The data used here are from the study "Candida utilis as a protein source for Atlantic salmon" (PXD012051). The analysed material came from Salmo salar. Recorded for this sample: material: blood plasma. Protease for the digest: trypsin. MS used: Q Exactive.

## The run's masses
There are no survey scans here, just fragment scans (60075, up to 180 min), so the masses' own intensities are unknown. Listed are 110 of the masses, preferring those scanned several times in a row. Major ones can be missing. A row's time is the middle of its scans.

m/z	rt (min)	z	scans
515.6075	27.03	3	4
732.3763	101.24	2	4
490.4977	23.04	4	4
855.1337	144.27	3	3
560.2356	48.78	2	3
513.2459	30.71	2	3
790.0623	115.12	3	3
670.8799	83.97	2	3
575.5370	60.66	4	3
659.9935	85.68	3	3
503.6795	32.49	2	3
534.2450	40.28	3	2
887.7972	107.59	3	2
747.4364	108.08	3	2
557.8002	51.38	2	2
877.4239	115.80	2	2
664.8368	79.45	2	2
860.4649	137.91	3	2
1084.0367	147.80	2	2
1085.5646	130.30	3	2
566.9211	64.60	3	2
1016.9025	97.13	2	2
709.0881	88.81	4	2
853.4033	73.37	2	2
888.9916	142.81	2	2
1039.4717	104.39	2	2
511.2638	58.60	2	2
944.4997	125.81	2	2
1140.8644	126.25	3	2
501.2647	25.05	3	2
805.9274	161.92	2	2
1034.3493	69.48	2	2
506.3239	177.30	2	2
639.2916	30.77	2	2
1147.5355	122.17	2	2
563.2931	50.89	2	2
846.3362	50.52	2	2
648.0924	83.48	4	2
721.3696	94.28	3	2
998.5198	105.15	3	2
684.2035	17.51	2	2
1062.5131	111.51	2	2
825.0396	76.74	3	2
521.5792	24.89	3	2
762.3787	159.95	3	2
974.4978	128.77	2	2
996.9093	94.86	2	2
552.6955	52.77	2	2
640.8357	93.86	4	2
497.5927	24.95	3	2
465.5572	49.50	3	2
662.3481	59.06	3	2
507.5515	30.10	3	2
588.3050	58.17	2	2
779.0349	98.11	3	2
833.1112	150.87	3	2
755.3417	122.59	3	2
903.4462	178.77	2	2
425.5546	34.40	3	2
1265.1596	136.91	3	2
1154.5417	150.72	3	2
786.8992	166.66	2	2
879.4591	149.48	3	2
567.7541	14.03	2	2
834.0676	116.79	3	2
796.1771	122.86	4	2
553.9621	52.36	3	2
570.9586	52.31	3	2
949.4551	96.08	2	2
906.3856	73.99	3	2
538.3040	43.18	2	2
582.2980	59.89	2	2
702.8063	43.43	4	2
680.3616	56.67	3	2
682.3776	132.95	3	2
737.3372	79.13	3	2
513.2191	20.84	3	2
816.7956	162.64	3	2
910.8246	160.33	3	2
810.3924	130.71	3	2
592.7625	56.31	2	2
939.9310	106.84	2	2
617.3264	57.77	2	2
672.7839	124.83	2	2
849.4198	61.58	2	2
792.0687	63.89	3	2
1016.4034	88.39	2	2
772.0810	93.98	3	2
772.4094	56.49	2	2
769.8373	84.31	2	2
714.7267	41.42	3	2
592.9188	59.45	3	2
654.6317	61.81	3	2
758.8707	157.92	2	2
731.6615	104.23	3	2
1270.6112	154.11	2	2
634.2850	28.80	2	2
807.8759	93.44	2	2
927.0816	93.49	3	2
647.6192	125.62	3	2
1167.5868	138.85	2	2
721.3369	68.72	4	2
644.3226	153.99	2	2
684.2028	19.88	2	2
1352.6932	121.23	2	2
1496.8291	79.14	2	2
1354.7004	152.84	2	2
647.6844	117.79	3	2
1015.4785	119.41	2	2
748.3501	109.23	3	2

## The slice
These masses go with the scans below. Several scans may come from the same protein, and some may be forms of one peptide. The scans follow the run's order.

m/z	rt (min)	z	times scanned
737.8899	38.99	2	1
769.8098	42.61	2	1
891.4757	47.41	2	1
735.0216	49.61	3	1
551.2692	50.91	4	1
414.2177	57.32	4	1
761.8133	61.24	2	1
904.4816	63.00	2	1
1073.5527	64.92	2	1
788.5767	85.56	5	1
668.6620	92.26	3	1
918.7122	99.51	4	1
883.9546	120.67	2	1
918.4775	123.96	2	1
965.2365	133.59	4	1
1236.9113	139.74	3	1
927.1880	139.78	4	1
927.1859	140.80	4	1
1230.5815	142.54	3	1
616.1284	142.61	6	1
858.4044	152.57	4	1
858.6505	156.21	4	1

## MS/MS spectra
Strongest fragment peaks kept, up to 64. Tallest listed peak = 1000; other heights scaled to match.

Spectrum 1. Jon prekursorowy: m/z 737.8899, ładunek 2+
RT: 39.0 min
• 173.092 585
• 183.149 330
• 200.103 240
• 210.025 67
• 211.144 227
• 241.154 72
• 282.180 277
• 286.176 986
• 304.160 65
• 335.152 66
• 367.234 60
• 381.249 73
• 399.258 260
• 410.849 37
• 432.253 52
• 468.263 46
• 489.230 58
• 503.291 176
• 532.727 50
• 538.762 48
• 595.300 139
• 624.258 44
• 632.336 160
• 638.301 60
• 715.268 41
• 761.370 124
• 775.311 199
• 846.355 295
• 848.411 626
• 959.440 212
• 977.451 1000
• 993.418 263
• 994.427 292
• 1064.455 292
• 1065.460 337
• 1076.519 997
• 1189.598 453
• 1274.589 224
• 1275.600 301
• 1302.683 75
Interpreted peaks: 173.092 is b2+; 286.176 is b3+; 304.160 is y2+; 381.249 is b4-H2O+; 399.258 is b4+; 432.253 is y3+; 489.230 is y8++; 503.291 is y4+; 538.762 is y9++; 595.300 is y10++; 632.336 is y5+; 761.370 is y6+; 848.411 is y7+; 959.440 is y8-H2O+; 977.451 is y8+; 1076.519 is y9+; 1189.598 is y10+; 1302.683 is y11+
First choice: TALLVESEEAKER
Confidence: 99%
Runners-up: nothing close

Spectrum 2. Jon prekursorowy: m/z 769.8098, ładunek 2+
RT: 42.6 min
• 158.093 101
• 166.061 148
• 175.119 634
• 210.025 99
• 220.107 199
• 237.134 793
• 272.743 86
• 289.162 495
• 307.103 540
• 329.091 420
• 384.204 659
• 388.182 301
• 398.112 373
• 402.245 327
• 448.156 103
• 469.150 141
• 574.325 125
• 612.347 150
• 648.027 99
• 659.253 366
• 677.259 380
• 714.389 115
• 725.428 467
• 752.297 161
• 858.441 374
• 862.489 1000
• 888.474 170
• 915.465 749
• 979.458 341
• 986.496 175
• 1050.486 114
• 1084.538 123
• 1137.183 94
Interpreted peaks: 158.093 is y1-NH3+; 175.119 is y1+; 289.162 is y3+; 329.091 is b3+; 402.245 is y4+; 574.325 is y6+; 677.259 is y14-NH3++; 714.389 is y8-CH4SO+; 858.441 is y10-CH4SO+; 915.465 is y11-CH4SO+; 979.458 is y11+; 986.496 is y12-CH4SO+; 1050.486 is y12+
First choice: [-17.0265]-QGC[+57.0215]C[+57.0215]AGGSGM[+15.9949]TALGGR
Confidence: 90%
Runners-up: nothing close

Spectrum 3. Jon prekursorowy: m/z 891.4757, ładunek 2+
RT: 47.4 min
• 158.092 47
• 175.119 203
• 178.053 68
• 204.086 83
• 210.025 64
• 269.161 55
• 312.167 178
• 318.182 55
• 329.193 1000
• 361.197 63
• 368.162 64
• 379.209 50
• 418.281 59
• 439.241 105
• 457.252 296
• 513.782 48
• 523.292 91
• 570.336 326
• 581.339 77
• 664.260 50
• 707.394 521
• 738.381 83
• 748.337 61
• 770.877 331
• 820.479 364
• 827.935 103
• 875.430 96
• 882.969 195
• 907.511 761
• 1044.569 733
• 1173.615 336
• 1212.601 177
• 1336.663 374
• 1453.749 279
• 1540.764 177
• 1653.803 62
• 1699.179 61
Interpreted peaks: 158.092 is y1-NH3+; 175.119 is y1+; 312.167 is y3-NH3+; 318.182 is internal-LGF; 329.193 is y3+; 368.162 is internal-GFY; 379.209 is internal-HLQ; 439.241 is y4-H2O+; 457.252 is y4+; 513.782 is y9-H2O++; 570.336 is y5+; 707.394 is y6+; 738.381 is b6+; 820.479 is y7+; 882.969 is parent-NH3++; 907.511 is y8+; 1044.569 is y9+; 1173.615 is y10+; 1336.663 is y11+; 1453.749 is b12+; 1540.764 is y13+
First choice: KLGFYEHSLHLQPGR
Confidence: 99%
Runners-up: nothing close

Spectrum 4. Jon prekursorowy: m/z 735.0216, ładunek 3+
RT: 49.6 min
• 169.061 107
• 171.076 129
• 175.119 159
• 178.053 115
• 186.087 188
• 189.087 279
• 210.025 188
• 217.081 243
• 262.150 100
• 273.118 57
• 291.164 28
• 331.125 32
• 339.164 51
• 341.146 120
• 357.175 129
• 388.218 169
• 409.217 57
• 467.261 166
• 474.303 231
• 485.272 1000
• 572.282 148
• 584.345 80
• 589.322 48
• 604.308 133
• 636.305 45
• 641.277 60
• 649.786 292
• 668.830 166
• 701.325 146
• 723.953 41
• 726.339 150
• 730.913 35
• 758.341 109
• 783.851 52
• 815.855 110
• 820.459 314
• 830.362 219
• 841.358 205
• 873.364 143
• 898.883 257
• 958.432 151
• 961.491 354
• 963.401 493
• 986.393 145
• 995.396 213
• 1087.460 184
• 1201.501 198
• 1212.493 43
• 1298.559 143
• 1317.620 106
Interpreted peaks: 169.061 is b2-NH3+; 186.087 is b2+; 273.118 is b3+; 291.164 is y3+; 331.125 is internal-SQD; 339.164 is internal-PPGS; 388.218 is y4+; 467.261 is y5-H2O+; 485.272 is y5+; 584.345 is y6+; 820.459 is y8+
First choice: ANSQDMETFKTEVHVPPGSK at M+1
Confidence: 90%
Runners-up: nothing close

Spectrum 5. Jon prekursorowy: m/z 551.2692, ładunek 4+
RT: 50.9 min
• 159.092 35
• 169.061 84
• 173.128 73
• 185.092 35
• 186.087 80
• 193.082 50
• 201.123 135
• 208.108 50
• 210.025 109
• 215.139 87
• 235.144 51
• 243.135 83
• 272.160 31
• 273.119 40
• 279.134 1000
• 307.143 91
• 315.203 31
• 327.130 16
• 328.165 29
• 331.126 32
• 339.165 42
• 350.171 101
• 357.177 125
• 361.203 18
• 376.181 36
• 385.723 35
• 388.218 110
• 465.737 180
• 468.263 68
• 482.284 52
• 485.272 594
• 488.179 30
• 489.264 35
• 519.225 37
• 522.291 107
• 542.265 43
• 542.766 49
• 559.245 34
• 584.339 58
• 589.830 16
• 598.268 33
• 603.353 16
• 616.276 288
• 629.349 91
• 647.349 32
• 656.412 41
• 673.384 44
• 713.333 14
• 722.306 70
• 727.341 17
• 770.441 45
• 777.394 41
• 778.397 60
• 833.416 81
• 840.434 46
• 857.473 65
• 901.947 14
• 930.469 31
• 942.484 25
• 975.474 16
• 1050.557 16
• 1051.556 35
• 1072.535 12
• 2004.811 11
Interpreted peaks: 169.061 is b2-NH3+; 186.087 is b2+; 273.119 is b3+; 331.126 is internal-SQD; 339.165 is internal-PPGS; 361.203 is y7++; 388.218 is y4+; 485.272 is y5+; 584.339 is y6+; 589.830 is y11++; 1050.557 is y10+
First choice: ANSQDMETFKTEVHVPPGSK
Confidence: 90%
Runners-up: nothing close

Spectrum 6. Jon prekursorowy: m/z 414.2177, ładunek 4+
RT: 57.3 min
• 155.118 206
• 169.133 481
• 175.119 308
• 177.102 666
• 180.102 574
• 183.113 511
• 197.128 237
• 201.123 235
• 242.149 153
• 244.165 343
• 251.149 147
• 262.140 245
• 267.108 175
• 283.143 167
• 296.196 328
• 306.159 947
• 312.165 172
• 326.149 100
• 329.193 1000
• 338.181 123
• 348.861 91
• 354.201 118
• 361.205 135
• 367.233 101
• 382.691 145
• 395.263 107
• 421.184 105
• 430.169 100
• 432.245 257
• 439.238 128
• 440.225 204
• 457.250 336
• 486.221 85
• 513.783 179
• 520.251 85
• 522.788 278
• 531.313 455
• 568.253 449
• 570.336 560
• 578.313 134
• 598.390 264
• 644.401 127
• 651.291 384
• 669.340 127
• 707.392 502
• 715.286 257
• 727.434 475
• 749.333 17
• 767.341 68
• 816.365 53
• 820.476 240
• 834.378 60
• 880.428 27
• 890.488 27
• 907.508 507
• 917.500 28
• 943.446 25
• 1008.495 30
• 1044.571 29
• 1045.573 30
Against scan 3, this peptide measures about 128.10 Da lighter. Recurring here: that scan's y1+, y3+, y4+, y5+, y6+, y7+, y8+ and y9+.
Interpreted peaks: 175.119 is y1+; 312.165 is y3-NH3+; 329.193 is y3+; 338.181 is internal-HSL; 348.861 is y9+++; 354.201 is y6++; 430.169 is internal-YEH; 439.238 is y4-H2O+; 440.225 is y4-NH3+; 457.250 is y4+; 513.783 is y9-H2O++; 522.788 is y9++; 570.336 is y5+; 707.392 is y6+; 816.365 is b7-H2O+; 820.476 is y7+; 834.378 is b7+; 890.488 is y8-NH3+; 907.508 is y8+; 1044.571 is y9+; 1045.573 is y9+ isotope
First choice: LGFYEHSLHLQPGR
Confidence: 99%
Runners-up: nothing close

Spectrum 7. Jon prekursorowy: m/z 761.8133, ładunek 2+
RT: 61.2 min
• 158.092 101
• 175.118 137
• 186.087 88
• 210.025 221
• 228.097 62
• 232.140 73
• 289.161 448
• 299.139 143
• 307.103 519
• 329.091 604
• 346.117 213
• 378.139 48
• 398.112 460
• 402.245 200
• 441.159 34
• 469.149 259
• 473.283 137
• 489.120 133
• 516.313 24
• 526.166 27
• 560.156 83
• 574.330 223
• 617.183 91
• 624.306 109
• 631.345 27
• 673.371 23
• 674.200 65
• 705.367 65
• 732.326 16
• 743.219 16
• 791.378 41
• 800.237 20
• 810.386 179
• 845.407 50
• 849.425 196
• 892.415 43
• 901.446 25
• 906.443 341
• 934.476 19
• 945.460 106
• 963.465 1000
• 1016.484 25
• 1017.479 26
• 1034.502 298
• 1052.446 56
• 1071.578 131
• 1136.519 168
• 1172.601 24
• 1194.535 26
Relative to scan 2, the neutral mass is about 15.99 Da lighter. Recurring here: scan 2's b3+, y1+, y3+, y4+ and y6+. Shifted by that mass: scan 2's y11+ to 963.465, y12+ to 1034.502.
Interpreted peaks: 158.092 is y1-NH3+; 175.118 is y1+; 186.087 is internal-AGG; 232.140 is y2+; 289.161 is y3+; 329.091 is b3+; 346.117 is internal-C[+57.0215]AGG; 402.245 is y4+; 473.283 is y5+; 489.120 is b4+; 560.156 is b5+; 574.330 is y6+; 617.183 is b6+; 674.200 is b7+; 705.367 is y7+; 743.219 is b8-H2O+; 800.237 is b9-H2O+; 849.425 is y9+; 906.443 is y10+; 945.460 is y11-H2O+; 963.465 is y11+; 1016.484 is y12-H2O+; 1017.479 is y12-NH3+; 1034.502 is y12+; 1194.535 is y13+
First choice: [-17.0265]-QGC[+57.0215]C[+57.0215]AGGSGMTALGGR
Confidence: 99%
Runners-up: nothing close

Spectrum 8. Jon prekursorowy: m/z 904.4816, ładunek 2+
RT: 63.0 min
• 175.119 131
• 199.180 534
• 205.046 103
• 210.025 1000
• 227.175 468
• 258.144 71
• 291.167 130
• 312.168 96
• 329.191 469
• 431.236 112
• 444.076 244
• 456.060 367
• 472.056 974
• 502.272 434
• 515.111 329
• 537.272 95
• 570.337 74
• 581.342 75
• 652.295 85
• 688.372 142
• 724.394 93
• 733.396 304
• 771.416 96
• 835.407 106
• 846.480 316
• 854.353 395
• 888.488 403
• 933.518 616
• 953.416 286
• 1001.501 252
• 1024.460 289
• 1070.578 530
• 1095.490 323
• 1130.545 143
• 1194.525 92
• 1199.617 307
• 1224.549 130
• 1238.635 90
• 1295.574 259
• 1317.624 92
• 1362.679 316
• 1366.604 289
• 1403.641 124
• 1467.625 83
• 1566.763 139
Interpreted peaks: 175.119 is y1+; 312.168 is y3-NH3+; 329.191 is y3+; 570.337 is y5+; 733.396 is y6+; 846.480 is y7+; 933.518 is y8+; 1070.578 is y9+; 1199.617 is y10+; 1238.635 is b10+; 1362.679 is y11+; 1566.763 is y13+
First choice: KLGFYEHSLYLQPGR
Confidence: 99%
Runners-up: nothing close

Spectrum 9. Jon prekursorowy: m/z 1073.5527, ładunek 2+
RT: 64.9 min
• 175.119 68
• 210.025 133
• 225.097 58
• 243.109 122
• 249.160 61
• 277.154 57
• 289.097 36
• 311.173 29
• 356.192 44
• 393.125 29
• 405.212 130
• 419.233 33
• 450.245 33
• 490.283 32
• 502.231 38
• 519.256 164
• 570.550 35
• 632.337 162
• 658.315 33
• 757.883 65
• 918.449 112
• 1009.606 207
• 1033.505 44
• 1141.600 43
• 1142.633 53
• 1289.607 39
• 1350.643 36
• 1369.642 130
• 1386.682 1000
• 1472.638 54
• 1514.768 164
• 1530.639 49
Interpreted peaks: 175.119 is y1+; 243.109 is internal-QN; 249.160 is a2+; 277.154 is b2+; 356.192 is internal-IQN; 405.212 is b3+; 490.283 is y4+; 502.231 is b4-NH3+; 519.256 is b4+; 632.337 is b5+; 757.883 is y14++; 1289.607 is y12+; 1369.642 is y13-NH3+; 1386.682 is y13+; 1514.768 is y14+
First choice: YIQNIKPNGGTNINEALMR
Confidence: 90%
Runners-up: nothing close

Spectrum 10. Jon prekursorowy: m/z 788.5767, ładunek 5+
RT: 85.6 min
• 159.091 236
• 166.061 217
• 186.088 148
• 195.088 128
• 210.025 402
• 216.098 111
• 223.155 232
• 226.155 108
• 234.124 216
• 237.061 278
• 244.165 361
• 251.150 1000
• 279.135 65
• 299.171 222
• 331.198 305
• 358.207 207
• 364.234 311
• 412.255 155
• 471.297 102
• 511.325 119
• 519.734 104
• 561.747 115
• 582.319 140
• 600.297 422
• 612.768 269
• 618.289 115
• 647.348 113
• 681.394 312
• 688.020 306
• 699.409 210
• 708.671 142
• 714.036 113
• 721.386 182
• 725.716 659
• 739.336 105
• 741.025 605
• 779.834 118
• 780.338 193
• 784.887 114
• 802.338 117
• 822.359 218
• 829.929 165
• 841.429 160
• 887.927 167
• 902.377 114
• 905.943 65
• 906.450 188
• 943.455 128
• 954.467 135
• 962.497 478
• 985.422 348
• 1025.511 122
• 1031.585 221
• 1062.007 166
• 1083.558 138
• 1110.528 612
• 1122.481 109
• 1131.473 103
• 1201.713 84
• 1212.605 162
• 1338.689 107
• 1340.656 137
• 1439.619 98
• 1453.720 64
Interpreted peaks: 186.088 is b2+; 561.747 is y8++; 618.289 is y9++; 822.359 is y6+; 985.422 is y7+; 1062.007 is y17++; 1110.528 is y18++; 1122.481 is y8+
First choice: ANSQDMETFKTEVHVPPGSKIEFELHYQEMMQR at M+2
Confidence: 60%
Runners-up: other, probability 40%

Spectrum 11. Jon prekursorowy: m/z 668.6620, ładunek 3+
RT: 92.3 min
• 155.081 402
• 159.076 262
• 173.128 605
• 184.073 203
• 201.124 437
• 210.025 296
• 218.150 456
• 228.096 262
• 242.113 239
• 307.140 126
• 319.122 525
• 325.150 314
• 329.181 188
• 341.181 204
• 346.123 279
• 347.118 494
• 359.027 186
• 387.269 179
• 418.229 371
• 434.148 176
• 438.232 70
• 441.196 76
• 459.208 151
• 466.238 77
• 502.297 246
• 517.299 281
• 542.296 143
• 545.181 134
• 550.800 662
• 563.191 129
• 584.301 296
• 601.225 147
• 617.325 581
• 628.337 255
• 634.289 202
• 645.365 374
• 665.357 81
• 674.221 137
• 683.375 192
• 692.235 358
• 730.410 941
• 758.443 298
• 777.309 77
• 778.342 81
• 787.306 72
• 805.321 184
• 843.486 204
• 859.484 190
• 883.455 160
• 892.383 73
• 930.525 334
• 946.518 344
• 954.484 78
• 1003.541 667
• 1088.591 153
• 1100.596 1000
Interpreted peaks: 155.081 is internal-PG; 201.124 is y2-NH3+; 218.150 is y2+; 242.113 is internal-PGS; 319.122 is a2+; 329.181 is y3-H2O+; 341.181 is internal-VPGS; 346.123 is internal-SEE; 347.118 is b2+; 418.229 is y4+; 434.148 is b3+; 459.208 is internal-SEEL; 517.299 is y5+; 545.181 is b4-H2O+; 550.800 is y11++; 563.191 is b4+; 584.301 is internal-PGSTIQ; 628.337 is y6-NH3+; 674.221 is b5-H2O+; 692.235 is b5+; 758.443 is y7+; 787.306 is b6-H2O+; 805.321 is b6+; 859.484 is y8+; 946.518 is y9+; 1003.541 is y10+; 1100.596 is y11+
First choice: C[+57.0215]WSEELVPGSTIQVAEAK
Confidence: 99%
Runners-up: nothing close

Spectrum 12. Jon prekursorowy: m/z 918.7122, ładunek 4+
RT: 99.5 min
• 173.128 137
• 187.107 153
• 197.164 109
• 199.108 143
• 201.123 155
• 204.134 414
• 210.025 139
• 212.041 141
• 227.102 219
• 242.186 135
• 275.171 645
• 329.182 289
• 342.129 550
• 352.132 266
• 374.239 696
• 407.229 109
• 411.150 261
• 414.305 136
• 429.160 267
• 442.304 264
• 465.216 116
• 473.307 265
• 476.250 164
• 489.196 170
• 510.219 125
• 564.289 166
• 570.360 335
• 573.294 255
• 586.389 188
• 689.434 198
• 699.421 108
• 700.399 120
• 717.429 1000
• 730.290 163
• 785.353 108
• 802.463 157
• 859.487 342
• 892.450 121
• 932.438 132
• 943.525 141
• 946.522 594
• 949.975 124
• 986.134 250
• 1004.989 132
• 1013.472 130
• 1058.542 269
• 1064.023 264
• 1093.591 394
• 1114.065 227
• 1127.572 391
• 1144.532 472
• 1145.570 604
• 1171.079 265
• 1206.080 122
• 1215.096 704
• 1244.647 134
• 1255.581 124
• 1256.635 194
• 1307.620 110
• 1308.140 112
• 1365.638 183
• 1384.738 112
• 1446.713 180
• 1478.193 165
Interpreted peaks: 173.128 is internal-TV-CO; 187.107 is y2-NH3+; 199.108 is internal-PE-CO; 201.123 is internal-TV; 204.134 is y2+; 227.102 is internal-PE; 242.186 is b2+; 275.171 is y3+; 329.182 is internal-TVQ; 342.129 is internal-PED; 374.239 is y4+; 414.305 is a4+; 429.160 is internal-PEDS; 442.304 is b4+; 473.307 is y5+; 476.250 is internal-TVQF; 489.196 is internal-FPED; 564.289 is b10-H2O++; 570.360 is b5+; 573.294 is b10++; 586.389 is y6+; 689.434 is a6+; 699.421 is b6-H2O+; 700.399 is b6-NH3+; 717.429 is b6+; 802.463 is y8+; 859.487 is y9+; 892.450 is y16++; 943.525 is b8+; 946.522 is y10+; 1004.989 is b18-NH3++; 1058.542 is b9+; 1064.023 is y19++; 1093.591 is y11+; 1127.572 is b10-H2O+; 1144.532 is b20++; 1145.570 is b10+; 1171.079 is y21++; 1206.080 is y22-NH3++; 1244.647 is b11+; 1256.635 is y12+; 1307.620 is y24++; 1384.738 is y13+; 1446.713 is b13+; 1478.193 is y27++
First choice: KITVQFPEDSVSDVTQNHFDKYFSGSELVVAGK
Confidence: 99%
Runners-up: nothing close

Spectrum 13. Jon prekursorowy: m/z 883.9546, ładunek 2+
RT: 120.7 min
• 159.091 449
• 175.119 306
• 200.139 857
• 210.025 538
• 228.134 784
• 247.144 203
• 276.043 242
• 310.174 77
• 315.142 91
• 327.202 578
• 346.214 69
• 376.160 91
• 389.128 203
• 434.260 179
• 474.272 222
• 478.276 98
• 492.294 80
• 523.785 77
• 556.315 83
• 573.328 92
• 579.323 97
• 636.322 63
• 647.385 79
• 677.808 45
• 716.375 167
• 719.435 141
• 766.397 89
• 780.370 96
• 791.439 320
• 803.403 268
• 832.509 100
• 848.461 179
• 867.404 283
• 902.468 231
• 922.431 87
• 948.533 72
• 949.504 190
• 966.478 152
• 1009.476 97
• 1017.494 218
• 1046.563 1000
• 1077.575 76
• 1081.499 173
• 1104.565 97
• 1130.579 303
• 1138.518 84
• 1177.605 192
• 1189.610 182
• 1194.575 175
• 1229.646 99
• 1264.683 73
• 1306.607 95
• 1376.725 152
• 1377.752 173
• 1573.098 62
Interpreted peaks: 159.091 is imm(W); 200.139 is a2+; 228.134 is b2+; 310.174 is b3-NH3+; 327.202 is b3+; 346.214 is internal-VFV; 474.272 is b4+; 556.315 is b5-NH3+; 636.322 is y5+; 716.375 is y7-CH4SO+; 780.370 is y7+; 803.403 is y8-CH4SO+; 867.404 is y8+; 902.468 is y9-CH4SO+; 966.478 is y9+; 1017.494 is y10-CH4SO+; 1081.499 is y10+; 1130.579 is y11-CH4SO+; 1194.575 is y11+; 1229.646 is y12-CH4SO+; 1376.725 is y13-CH4SO+
First choice: NIVFVIDVSGSM[+15.9949]WGVK
Confidence: 90%
Runners-up: nothing close

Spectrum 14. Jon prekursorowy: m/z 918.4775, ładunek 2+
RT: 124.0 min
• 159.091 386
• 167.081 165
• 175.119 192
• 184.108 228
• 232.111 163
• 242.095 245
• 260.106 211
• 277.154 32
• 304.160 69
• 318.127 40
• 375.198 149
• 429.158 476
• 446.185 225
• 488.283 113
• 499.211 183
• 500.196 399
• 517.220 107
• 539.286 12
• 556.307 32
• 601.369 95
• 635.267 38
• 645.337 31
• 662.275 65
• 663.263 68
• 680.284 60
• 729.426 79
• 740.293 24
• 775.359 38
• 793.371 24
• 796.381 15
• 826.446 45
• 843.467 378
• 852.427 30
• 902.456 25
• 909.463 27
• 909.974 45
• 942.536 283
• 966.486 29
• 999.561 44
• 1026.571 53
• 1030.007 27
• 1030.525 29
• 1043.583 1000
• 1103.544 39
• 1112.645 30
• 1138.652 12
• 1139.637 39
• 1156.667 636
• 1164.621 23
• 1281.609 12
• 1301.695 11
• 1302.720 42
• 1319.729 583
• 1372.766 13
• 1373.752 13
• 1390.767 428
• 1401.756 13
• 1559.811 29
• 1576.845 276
Interpreted peaks: 159.091 is imm(W); 175.119 is y1+; 232.111 is a2+; 242.095 is b2-H2O+; 260.106 is b2+; 277.154 is internal-YI; 304.160 is y2+; 318.127 is internal-MW; 375.198 is y3+; 429.158 is b3-NH3+; 446.185 is b3+; 488.283 is y4+; 499.211 is b4-H2O+; 500.196 is b4-NH3+; 517.220 is b4+; 601.369 is y5+; 662.275 is b5-H2O+; 663.263 is b5-NH3+; 680.284 is b5+; 729.426 is y6+; 775.359 is b6-H2O+; 793.371 is b6+; 826.446 is y7-NH3+; 843.467 is y7+; 909.463 is parent-H2O++; 942.536 is y8+; 1043.583 is y9+; 1138.652 is y10-H2O+; 1139.637 is y10-NH3+; 1156.667 is y10+; 1319.729 is y11+; 1372.766 is y12-H2O+; 1373.752 is y12-NH3+; 1390.767 is y12+; 1559.811 is y13-NH3+; 1576.845 is y13+
First choice: QMWAYITVNQLLAER
Confidence: 99%
Runners-up: nothing close

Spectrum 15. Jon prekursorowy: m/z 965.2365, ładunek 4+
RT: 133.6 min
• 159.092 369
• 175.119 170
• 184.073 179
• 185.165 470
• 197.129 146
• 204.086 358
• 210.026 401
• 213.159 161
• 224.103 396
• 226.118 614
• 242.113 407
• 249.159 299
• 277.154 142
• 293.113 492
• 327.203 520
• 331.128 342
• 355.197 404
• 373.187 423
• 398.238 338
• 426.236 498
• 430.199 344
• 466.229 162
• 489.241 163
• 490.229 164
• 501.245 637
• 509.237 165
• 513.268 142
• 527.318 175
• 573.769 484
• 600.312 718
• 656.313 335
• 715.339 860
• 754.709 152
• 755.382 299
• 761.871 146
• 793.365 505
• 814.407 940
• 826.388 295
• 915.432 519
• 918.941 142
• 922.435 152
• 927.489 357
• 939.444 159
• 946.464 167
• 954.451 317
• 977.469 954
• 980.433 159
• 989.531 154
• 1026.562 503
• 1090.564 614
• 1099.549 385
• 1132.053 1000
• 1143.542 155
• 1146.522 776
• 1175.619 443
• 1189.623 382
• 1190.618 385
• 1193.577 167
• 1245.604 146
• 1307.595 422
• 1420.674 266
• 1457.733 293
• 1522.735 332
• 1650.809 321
Interpreted peaks: 185.165 is a2+; 213.159 is b2+; 224.103 is internal-PSG-H2O; 242.113 is internal-PSG; 355.197 is internal-PSGI; 373.187 is internal-PQF; 426.236 is internal-PSGIA; 490.229 is internal-FQVD; 501.245 is internal-PQFQ; 509.237 is y5+; 513.268 is internal-PSGIAS; 600.312 is internal-PQFQV; 656.313 is y6+; 715.339 is internal-PQFQVD; 754.709 is y22+++; 793.365 is y7+; 915.432 is y9-CH4SO+; 918.941 is y17++; 927.489 is b8+; 954.451 is y18++; 1026.562 is b9+; 1189.623 is b10+; 1190.618 is b10+ isotope; 1193.577 is y11+; 1307.595 is y12+; 1420.674 is y13+; 1457.733 is y14-CH4SO+; 1522.735 is y28++; 1650.809 is y15+
First choice: LVPQFQVDVYIYEPSGIASVETLNTLGEHFSGM[+15.9949]AK at M+2
Confidence: 90%
Runners-up: nothing close

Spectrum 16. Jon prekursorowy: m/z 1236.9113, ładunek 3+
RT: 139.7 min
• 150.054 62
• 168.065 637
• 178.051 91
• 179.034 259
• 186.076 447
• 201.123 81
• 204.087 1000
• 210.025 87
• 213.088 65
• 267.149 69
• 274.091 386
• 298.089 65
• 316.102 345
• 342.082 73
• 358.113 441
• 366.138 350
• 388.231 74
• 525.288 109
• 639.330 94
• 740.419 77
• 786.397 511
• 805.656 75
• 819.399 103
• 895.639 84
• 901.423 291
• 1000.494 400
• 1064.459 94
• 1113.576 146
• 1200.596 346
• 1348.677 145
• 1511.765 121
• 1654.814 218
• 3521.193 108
Interpreted peaks: 388.231 is y3+; 525.288 is y4+; 639.330 is y5+; 786.397 is y6+; 901.423 is y7+; 1000.494 is y8+; 1113.576 is y9+; 1200.596 is y10+
First choice: MKQTVEAM[+15.9949]QTILDDLTMDDYFSIVDFNHNVR at M+3
Confidence: 25%
Runners-up: MKQTVEAMQTILDDLTM[+15.9949]DDYFSIVDFNHNVR at M+3, probability 20%; M[+15.9949]KQTVEAMQTILDDLTMDDYFSIVDFNHNVR at M+3, probability 15%; M[+15.9949]KQTVEAMQ[+0.9840]TILDDLTMDDYFSIVDFNHNVR at M+2, probability 15%; other, probability 25%

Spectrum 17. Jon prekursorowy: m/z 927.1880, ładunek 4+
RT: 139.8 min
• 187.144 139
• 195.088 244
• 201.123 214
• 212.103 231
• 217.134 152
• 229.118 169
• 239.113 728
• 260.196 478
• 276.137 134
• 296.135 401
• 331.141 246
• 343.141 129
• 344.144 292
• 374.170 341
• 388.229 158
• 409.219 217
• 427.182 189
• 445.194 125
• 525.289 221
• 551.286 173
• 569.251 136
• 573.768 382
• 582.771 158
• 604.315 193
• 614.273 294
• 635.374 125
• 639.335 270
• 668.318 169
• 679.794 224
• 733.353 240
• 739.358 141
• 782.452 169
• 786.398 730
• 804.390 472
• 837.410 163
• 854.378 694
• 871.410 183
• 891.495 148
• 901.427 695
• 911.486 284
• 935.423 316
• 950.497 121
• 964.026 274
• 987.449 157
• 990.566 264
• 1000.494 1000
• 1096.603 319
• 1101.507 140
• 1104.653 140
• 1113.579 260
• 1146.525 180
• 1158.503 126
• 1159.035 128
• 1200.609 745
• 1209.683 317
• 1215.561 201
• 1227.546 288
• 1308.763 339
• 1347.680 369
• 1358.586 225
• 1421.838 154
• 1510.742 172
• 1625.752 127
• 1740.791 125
Interpreted peaks: 201.123 is internal-TV; 229.118 is internal-VE; 276.137 is b2+; 331.141 is internal-AMQ; 344.144 is internal-LDD; 388.229 is y3+; 445.194 is internal-DDLT; 525.289 is y4+; 573.768 is b10-H2O++; 582.771 is b10++; 604.315 is b5+; 639.335 is y5+; 733.353 is b6+; 786.398 is y6+; 804.390 is b7+; 901.427 is y7+; 935.423 is b8+; 1000.494 is y8+; 1101.507 is y28+++; 1113.579 is y9+; 1146.525 is b10-H2O+; 1158.503 is y19++; 1200.609 is y10+; 1347.680 is y11+; 1510.742 is y12+; 1625.752 is y13+; 1740.791 is y14+
First choice: M[+15.9949]KQTVEAMQTILDDLTMDDYFSIVDFNHNVR
Confidence: 99%
Runners-up: nothing close

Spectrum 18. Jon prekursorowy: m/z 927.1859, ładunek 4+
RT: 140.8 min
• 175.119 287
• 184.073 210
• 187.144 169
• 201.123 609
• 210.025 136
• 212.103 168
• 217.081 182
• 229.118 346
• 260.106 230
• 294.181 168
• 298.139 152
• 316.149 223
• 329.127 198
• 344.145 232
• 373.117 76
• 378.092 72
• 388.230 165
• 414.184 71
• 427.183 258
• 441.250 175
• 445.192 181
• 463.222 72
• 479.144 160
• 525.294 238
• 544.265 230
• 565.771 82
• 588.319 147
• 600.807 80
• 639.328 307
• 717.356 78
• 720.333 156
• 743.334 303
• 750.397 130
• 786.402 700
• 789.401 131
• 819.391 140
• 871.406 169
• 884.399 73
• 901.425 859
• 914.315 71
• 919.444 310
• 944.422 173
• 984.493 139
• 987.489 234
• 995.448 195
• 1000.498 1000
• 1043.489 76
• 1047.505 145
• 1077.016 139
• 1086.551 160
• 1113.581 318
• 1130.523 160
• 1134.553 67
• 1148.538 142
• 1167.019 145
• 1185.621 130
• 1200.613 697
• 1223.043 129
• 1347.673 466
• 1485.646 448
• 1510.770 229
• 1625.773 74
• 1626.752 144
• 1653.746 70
The same precursor as scan 17. A modification may sit on another residue here, which would move the fragments between the two sites. Recurring here: that scan's y6+, y7+, y8+, y9+, y10+, y11+, y12+ and y13+.
Interpreted peaks: 175.119 is y1+; 201.123 is internal-TV; 229.118 is internal-VE; 260.106 is internal-MQ; 344.145 is internal-LDD; 388.230 is y3+; 445.192 is internal-DDLT; 479.144 is internal-TM[+15.9949]DD; 525.294 is y4+; 565.771 is b10-H2O++; 588.319 is b5+; 600.807 is y10++; 639.328 is y5+; 717.356 is b6+; 786.402 is y6+; 884.399 is y7-NH3+; 901.425 is y7+; 919.444 is b8+; 944.422 is y15++; 1000.498 is y8+; 1047.505 is b9+; 1113.581 is y9+; 1130.523 is b10-H2O+; 1148.538 is b10+; 1200.613 is y10+; 1223.043 is y20++; 1347.673 is y11+; 1510.770 is y12+; 1625.773 is y13+
First choice: MKQTVEAMQTILDDLTM[+15.9949]DDYFSIVDFNHNVR
Confidence: 99%
Runners-up: nothing close

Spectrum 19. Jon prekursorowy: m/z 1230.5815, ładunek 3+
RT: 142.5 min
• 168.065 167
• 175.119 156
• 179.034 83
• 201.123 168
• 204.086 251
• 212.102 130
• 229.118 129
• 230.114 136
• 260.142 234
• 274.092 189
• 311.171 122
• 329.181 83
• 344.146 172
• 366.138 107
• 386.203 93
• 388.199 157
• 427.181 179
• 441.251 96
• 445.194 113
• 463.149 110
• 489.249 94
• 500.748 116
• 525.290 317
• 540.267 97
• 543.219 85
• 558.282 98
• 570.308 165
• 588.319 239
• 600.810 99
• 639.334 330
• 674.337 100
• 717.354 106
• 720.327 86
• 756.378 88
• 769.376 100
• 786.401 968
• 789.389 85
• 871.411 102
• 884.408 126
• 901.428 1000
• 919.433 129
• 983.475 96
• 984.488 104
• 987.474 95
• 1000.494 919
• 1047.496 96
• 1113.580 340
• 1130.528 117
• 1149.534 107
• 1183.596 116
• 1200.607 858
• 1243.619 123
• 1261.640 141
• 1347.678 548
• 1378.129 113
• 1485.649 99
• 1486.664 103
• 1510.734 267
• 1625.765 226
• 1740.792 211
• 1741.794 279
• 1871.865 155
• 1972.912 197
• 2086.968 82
Compared with scan 18, the neutral mass is about 15.99 Da lighter. Shared peaks include that scan's y6+, y7+, y8+, y9+, y10+, y10++, y11+ and y13+.
Interpreted peaks: 175.119 is y1+; 201.123 is internal-TV; 212.102 is internal-QT-H2O; 229.118 is internal-VE; 230.114 is internal-QT; 260.142 is b2+; 311.171 is internal-QTV-H2O; 329.181 is internal-QTV; 344.146 is internal-LDD; 388.199 is b3+; 445.194 is internal-DDLT; 463.149 is internal-TMDD; 489.249 is b4+; 500.748 is y8++; 525.290 is y4+; 570.308 is b5-H2O+; 588.319 is b5+; 600.810 is y10++; 639.334 is y5+; 674.337 is y11++; 717.354 is b6+; 769.376 is y6-NH3+; 786.401 is y6+; 884.408 is y7-NH3+; 901.428 is y7+; 919.433 is b8+; 983.475 is y8-NH3+; 1000.494 is y8+; 1047.496 is b9+; 1113.580 is y9+; 1130.528 is b10-H2O+; 1183.596 is y10-NH3+; 1200.607 is y10+; 1243.619 is b11-H2O+; 1261.640 is b11+; 1347.678 is y11+; 1510.734 is y12+; 1625.765 is y13+; 1740.792 is y14+; 1741.794 is y14+ isotope; 1972.912 is y16+
First choice: MKQTVEAMQTILDDLTMDDYFSIVDFNHNVR
Confidence: 99%
Runners-up: nothing close

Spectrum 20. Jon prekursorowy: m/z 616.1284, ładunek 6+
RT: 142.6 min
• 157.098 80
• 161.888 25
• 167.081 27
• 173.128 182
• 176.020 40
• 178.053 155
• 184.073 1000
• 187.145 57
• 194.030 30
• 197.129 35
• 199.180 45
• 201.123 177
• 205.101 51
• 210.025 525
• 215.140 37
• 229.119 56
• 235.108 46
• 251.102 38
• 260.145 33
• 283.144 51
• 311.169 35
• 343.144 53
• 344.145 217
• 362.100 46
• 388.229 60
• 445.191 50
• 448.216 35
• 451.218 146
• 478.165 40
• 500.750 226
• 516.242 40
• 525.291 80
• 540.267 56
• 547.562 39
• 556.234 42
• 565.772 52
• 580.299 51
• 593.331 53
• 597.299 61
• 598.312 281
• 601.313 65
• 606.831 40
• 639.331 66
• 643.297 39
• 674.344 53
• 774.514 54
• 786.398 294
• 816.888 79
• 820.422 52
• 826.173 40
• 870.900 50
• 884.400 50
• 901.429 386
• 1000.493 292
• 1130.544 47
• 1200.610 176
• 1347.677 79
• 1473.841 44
Interpreted peaks: 260.145 is b2+; 344.145 is internal-LDD; 362.100 is internal-MDD; 388.229 is y3+; 445.191 is internal-DDLT; 451.218 is y7++; 500.750 is y8++; 525.291 is y4+; 565.772 is b10-H2O++; 639.331 is y5+; 674.344 is y11++; 786.398 is y6+; 870.900 is y14++; 884.400 is y7-NH3+; 901.429 is y7+; 1000.493 is y8+; 1130.544 is b10-H2O+; 1200.610 is y10+; 1347.677 is y11+
First choice: MKQTVEAMQTILDDLTMDDYFSIVDFNHNVR at M+2
Confidence: 90%
Runners-up: nothing close

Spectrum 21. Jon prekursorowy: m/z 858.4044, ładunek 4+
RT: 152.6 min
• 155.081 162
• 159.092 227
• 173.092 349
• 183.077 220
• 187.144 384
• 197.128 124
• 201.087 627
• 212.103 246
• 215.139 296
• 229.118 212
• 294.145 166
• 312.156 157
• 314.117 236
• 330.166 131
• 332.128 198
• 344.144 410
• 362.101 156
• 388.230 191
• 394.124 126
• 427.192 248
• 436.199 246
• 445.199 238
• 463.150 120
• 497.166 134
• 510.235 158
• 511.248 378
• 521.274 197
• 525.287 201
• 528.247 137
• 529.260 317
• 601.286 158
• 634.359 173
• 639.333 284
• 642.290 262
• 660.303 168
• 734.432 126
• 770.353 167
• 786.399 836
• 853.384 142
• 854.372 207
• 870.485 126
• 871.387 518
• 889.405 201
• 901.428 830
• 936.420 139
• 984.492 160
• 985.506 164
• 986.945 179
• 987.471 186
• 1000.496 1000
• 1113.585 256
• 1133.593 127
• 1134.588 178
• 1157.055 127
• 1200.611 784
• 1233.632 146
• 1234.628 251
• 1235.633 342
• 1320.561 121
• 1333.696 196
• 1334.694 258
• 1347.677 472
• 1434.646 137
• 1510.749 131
Relative to scan 19, this peptide measures about 259.13 Da lighter. The peaks in common include scan 19's y5+, y6+, y7+, y8+, y9+, y10+, y11+ and y12+. Moved by the same mass: scan 19's b8+ to 660.303 (b6+ here).
Interpreted peaks: 173.092 is internal-EA-CO; 183.077 is internal-EA-H2O; 187.144 is internal-TI-CO; 197.128 is internal-TI-H2O; 201.087 is internal-EA; 212.103 is b2-H2O+; 215.139 is internal-TI; 229.118 is internal-VE; 312.156 is b3-NH3+; 314.117 is internal-EAM-H2O; 330.166 is internal-TVE; 332.128 is internal-EAM; 344.144 is internal-LDD; 362.101 is internal-MDD; 388.230 is y3+; 394.124 is internal-DDY; 463.150 is internal-TMDD; 511.248 is b5-H2O+; 525.287 is y4+; 529.260 is b5+; 639.333 is y5+; 642.290 is b6-H2O+; 660.303 is b6+; 770.353 is b7-H2O+; 786.399 is y6+; 871.387 is b8-H2O+; 889.405 is b8+; 901.428 is y7+; 936.420 is y15++; 984.492 is b9-H2O+; 986.945 is y16++; 1000.496 is y8+; 1113.585 is y9+; 1200.611 is y10+; 1347.677 is y11+; 1510.749 is y12+
First choice: QTVEAMQTILDDLTMDDYFSIVDFNHNVR
Confidence: 99%
Runners-up: nothing close

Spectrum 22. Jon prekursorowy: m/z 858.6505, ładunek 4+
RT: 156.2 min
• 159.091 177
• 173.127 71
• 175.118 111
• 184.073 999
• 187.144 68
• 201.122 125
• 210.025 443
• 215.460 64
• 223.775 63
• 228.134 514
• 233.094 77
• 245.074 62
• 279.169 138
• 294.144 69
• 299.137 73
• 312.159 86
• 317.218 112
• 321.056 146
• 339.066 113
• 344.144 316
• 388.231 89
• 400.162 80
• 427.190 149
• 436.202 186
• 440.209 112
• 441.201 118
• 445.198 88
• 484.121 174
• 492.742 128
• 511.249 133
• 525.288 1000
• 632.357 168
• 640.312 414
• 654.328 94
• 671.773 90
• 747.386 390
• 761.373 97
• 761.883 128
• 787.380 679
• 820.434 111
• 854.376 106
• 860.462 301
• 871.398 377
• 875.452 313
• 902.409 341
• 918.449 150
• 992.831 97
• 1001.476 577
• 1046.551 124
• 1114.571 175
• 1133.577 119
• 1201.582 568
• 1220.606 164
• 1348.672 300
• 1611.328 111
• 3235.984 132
Against scan 21, this peptide measures about 0.98 Da heavier. Recurring here: scan 21's y3+ and y4+. Shifted by that mass: that scan's y5+ to 640.312, y6+ to 787.380, y7+ to 902.409, y8+ to 1001.476, y9+ to 1114.571.
Interpreted peaks: 173.127 is internal-TV-CO; 175.118 is y1+; 201.122 is internal-TV; 233.094 is internal-TM; 312.159 is b3-NH3+; 344.144 is internal-LDD; 388.231 is y3+; 400.162 is internal-FN[+0.9840]H; 440.209 is b4-H2O+; 441.201 is b4-NH3+; 511.249 is b5-H2O+; 525.288 is y4+; 640.312 is y5+; 787.380 is y6+; 871.398 is y14++; 902.409 is y7+; 1001.476 is y8+; 1114.571 is y9+; 1201.582 is y10+; 1348.672 is y11+
First choice: QTVEAMQTILDDLTMDDYFSIVDFN[+0.9840]HNVR
Confidence: 90%
Runners-up: nothing close

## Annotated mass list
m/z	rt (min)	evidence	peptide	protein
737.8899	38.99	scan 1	TALLVESEEAKER	Inter-alpha-trypsin inhibitor heavy chain H2 (A0A1S3SG78)
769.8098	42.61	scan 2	[-17.0265]-QGC[+57.0215]C[+57.0215]AGGSGM[+15.9949]TALGGR	Inter-alpha-trypsin inhibitor heavy chain H2 (A0A1S3SG78)
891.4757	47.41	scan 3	KLGFYEHSLHLQPGR	a variant or close relative of Inter-alpha-trypsin inhibitor heavy chain H2 (A0A1S3SG78)
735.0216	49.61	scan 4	ANSQDMETFKTEVHVPPGSK at M+1	Inter-alpha-trypsin inhibitor heavy chain H2 (A0A1S3SG78)
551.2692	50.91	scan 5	ANSQDMETFKTEVHVPPGSK	Inter-alpha-trypsin inhibitor heavy chain H2 (A0A1S3SG78)
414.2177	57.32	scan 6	LGFYEHSLHLQPGR	a variant or close relative of Inter-alpha-trypsin inhibitor heavy chain H2 (A0A1S3SG78)
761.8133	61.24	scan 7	[-17.0265]-QGC[+57.0215]C[+57.0215]AGGSGMTALGGR	Inter-alpha-trypsin inhibitor heavy chain H2 (A0A1S3SG78)
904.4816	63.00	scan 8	KLGFYEHSLYLQPGR	Inter-alpha-trypsin inhibitor heavy chain H2 (A0A1S3SG78)
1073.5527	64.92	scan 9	YIQNIKPNGGTNINEALMR	Inter-alpha-trypsin inhibitor heavy chain H2 (A0A1S3SG78)
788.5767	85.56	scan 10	ANSQDMETFKTEVHVPPGSKIEFELHYQEMMQR at M+2 (uncertain)	Inter-alpha-trypsin inhibitor heavy chain H2 (A0A1S3SG78), if the peptide is right
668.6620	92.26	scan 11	C[+57.0215]WSEELVPGSTIQVAEAK	Inter-alpha-trypsin inhibitor heavy chain H2 (A0A1S3SG78)
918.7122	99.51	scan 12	KITVQFPEDSVSDVTQNHFDKYFSGSELVVAGK	Inter-alpha-trypsin inhibitor heavy chain H2 (A0A1S3SG78)
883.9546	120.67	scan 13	NIVFVIDVSGSM[+15.9949]WGVK	Inter-alpha-trypsin inhibitor heavy chain H2 (A0A1S3SG78)
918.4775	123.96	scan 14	QMWAYITVNQLLAER	Inter-alpha-trypsin inhibitor heavy chain H2 (A0A1S3SG78)
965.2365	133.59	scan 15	LVPQFQVDVYIYEPSGIASVETLNTLGEHFSGM[+15.9949]AK at M+2	a variant or close relative of Inter-alpha-trypsin inhibitor heavy chain H2 (A0A1S3SG78)
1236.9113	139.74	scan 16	MKQTVEAM[+15.9949]QTILDDLTMDDYFSIVDFNHNVR at M+3 (only a guess)	Inter-alpha-trypsin inhibitor heavy chain H2 (A0A1S3SG78), if the peptide is right
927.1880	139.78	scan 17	M[+15.9949]KQTVEAMQTILDDLTMDDYFSIVDFNHNVR	Inter-alpha-trypsin inhibitor heavy chain H2 (A0A1S3SG78)
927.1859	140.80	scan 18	MKQTVEAMQTILDDLTM[+15.9949]DDYFSIVDFNHNVR	Inter-alpha-trypsin inhibitor heavy chain H2 (A0A1S3SG78)
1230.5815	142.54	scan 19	MKQTVEAMQTILDDLTMDDYFSIVDFNHNVR	Inter-alpha-trypsin inhibitor heavy chain H2 (A0A1S3SG78)
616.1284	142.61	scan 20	MKQTVEAMQTILDDLTMDDYFSIVDFNHNVR at M+2	Inter-alpha-trypsin inhibitor heavy chain H2 (A0A1S3SG78)
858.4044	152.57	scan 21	QTVEAMQTILDDLTMDDYFSIVDFNHNVR	Inter-alpha-trypsin inhibitor heavy chain H2 (A0A1S3SG78)
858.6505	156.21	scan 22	QTVEAMQTILDDLTMDDYFSIVDFN[+0.9840]HNVR	Inter-alpha-trypsin inhibitor heavy chain H2 (A0A1S3SG78)

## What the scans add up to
- Scans 1, 2, 3, 4, 5, 6, 7, 8, 9, 11, 12, 13, 14, 15, 17, 18, 19, 20, 21 and 22: 14 peptides of Inter-alpha-trypsin inhibitor heavy chain H2 (LOC106609267, A0A1S3SG78) or of its close relatives. Scans 10 and 16 may belong here too.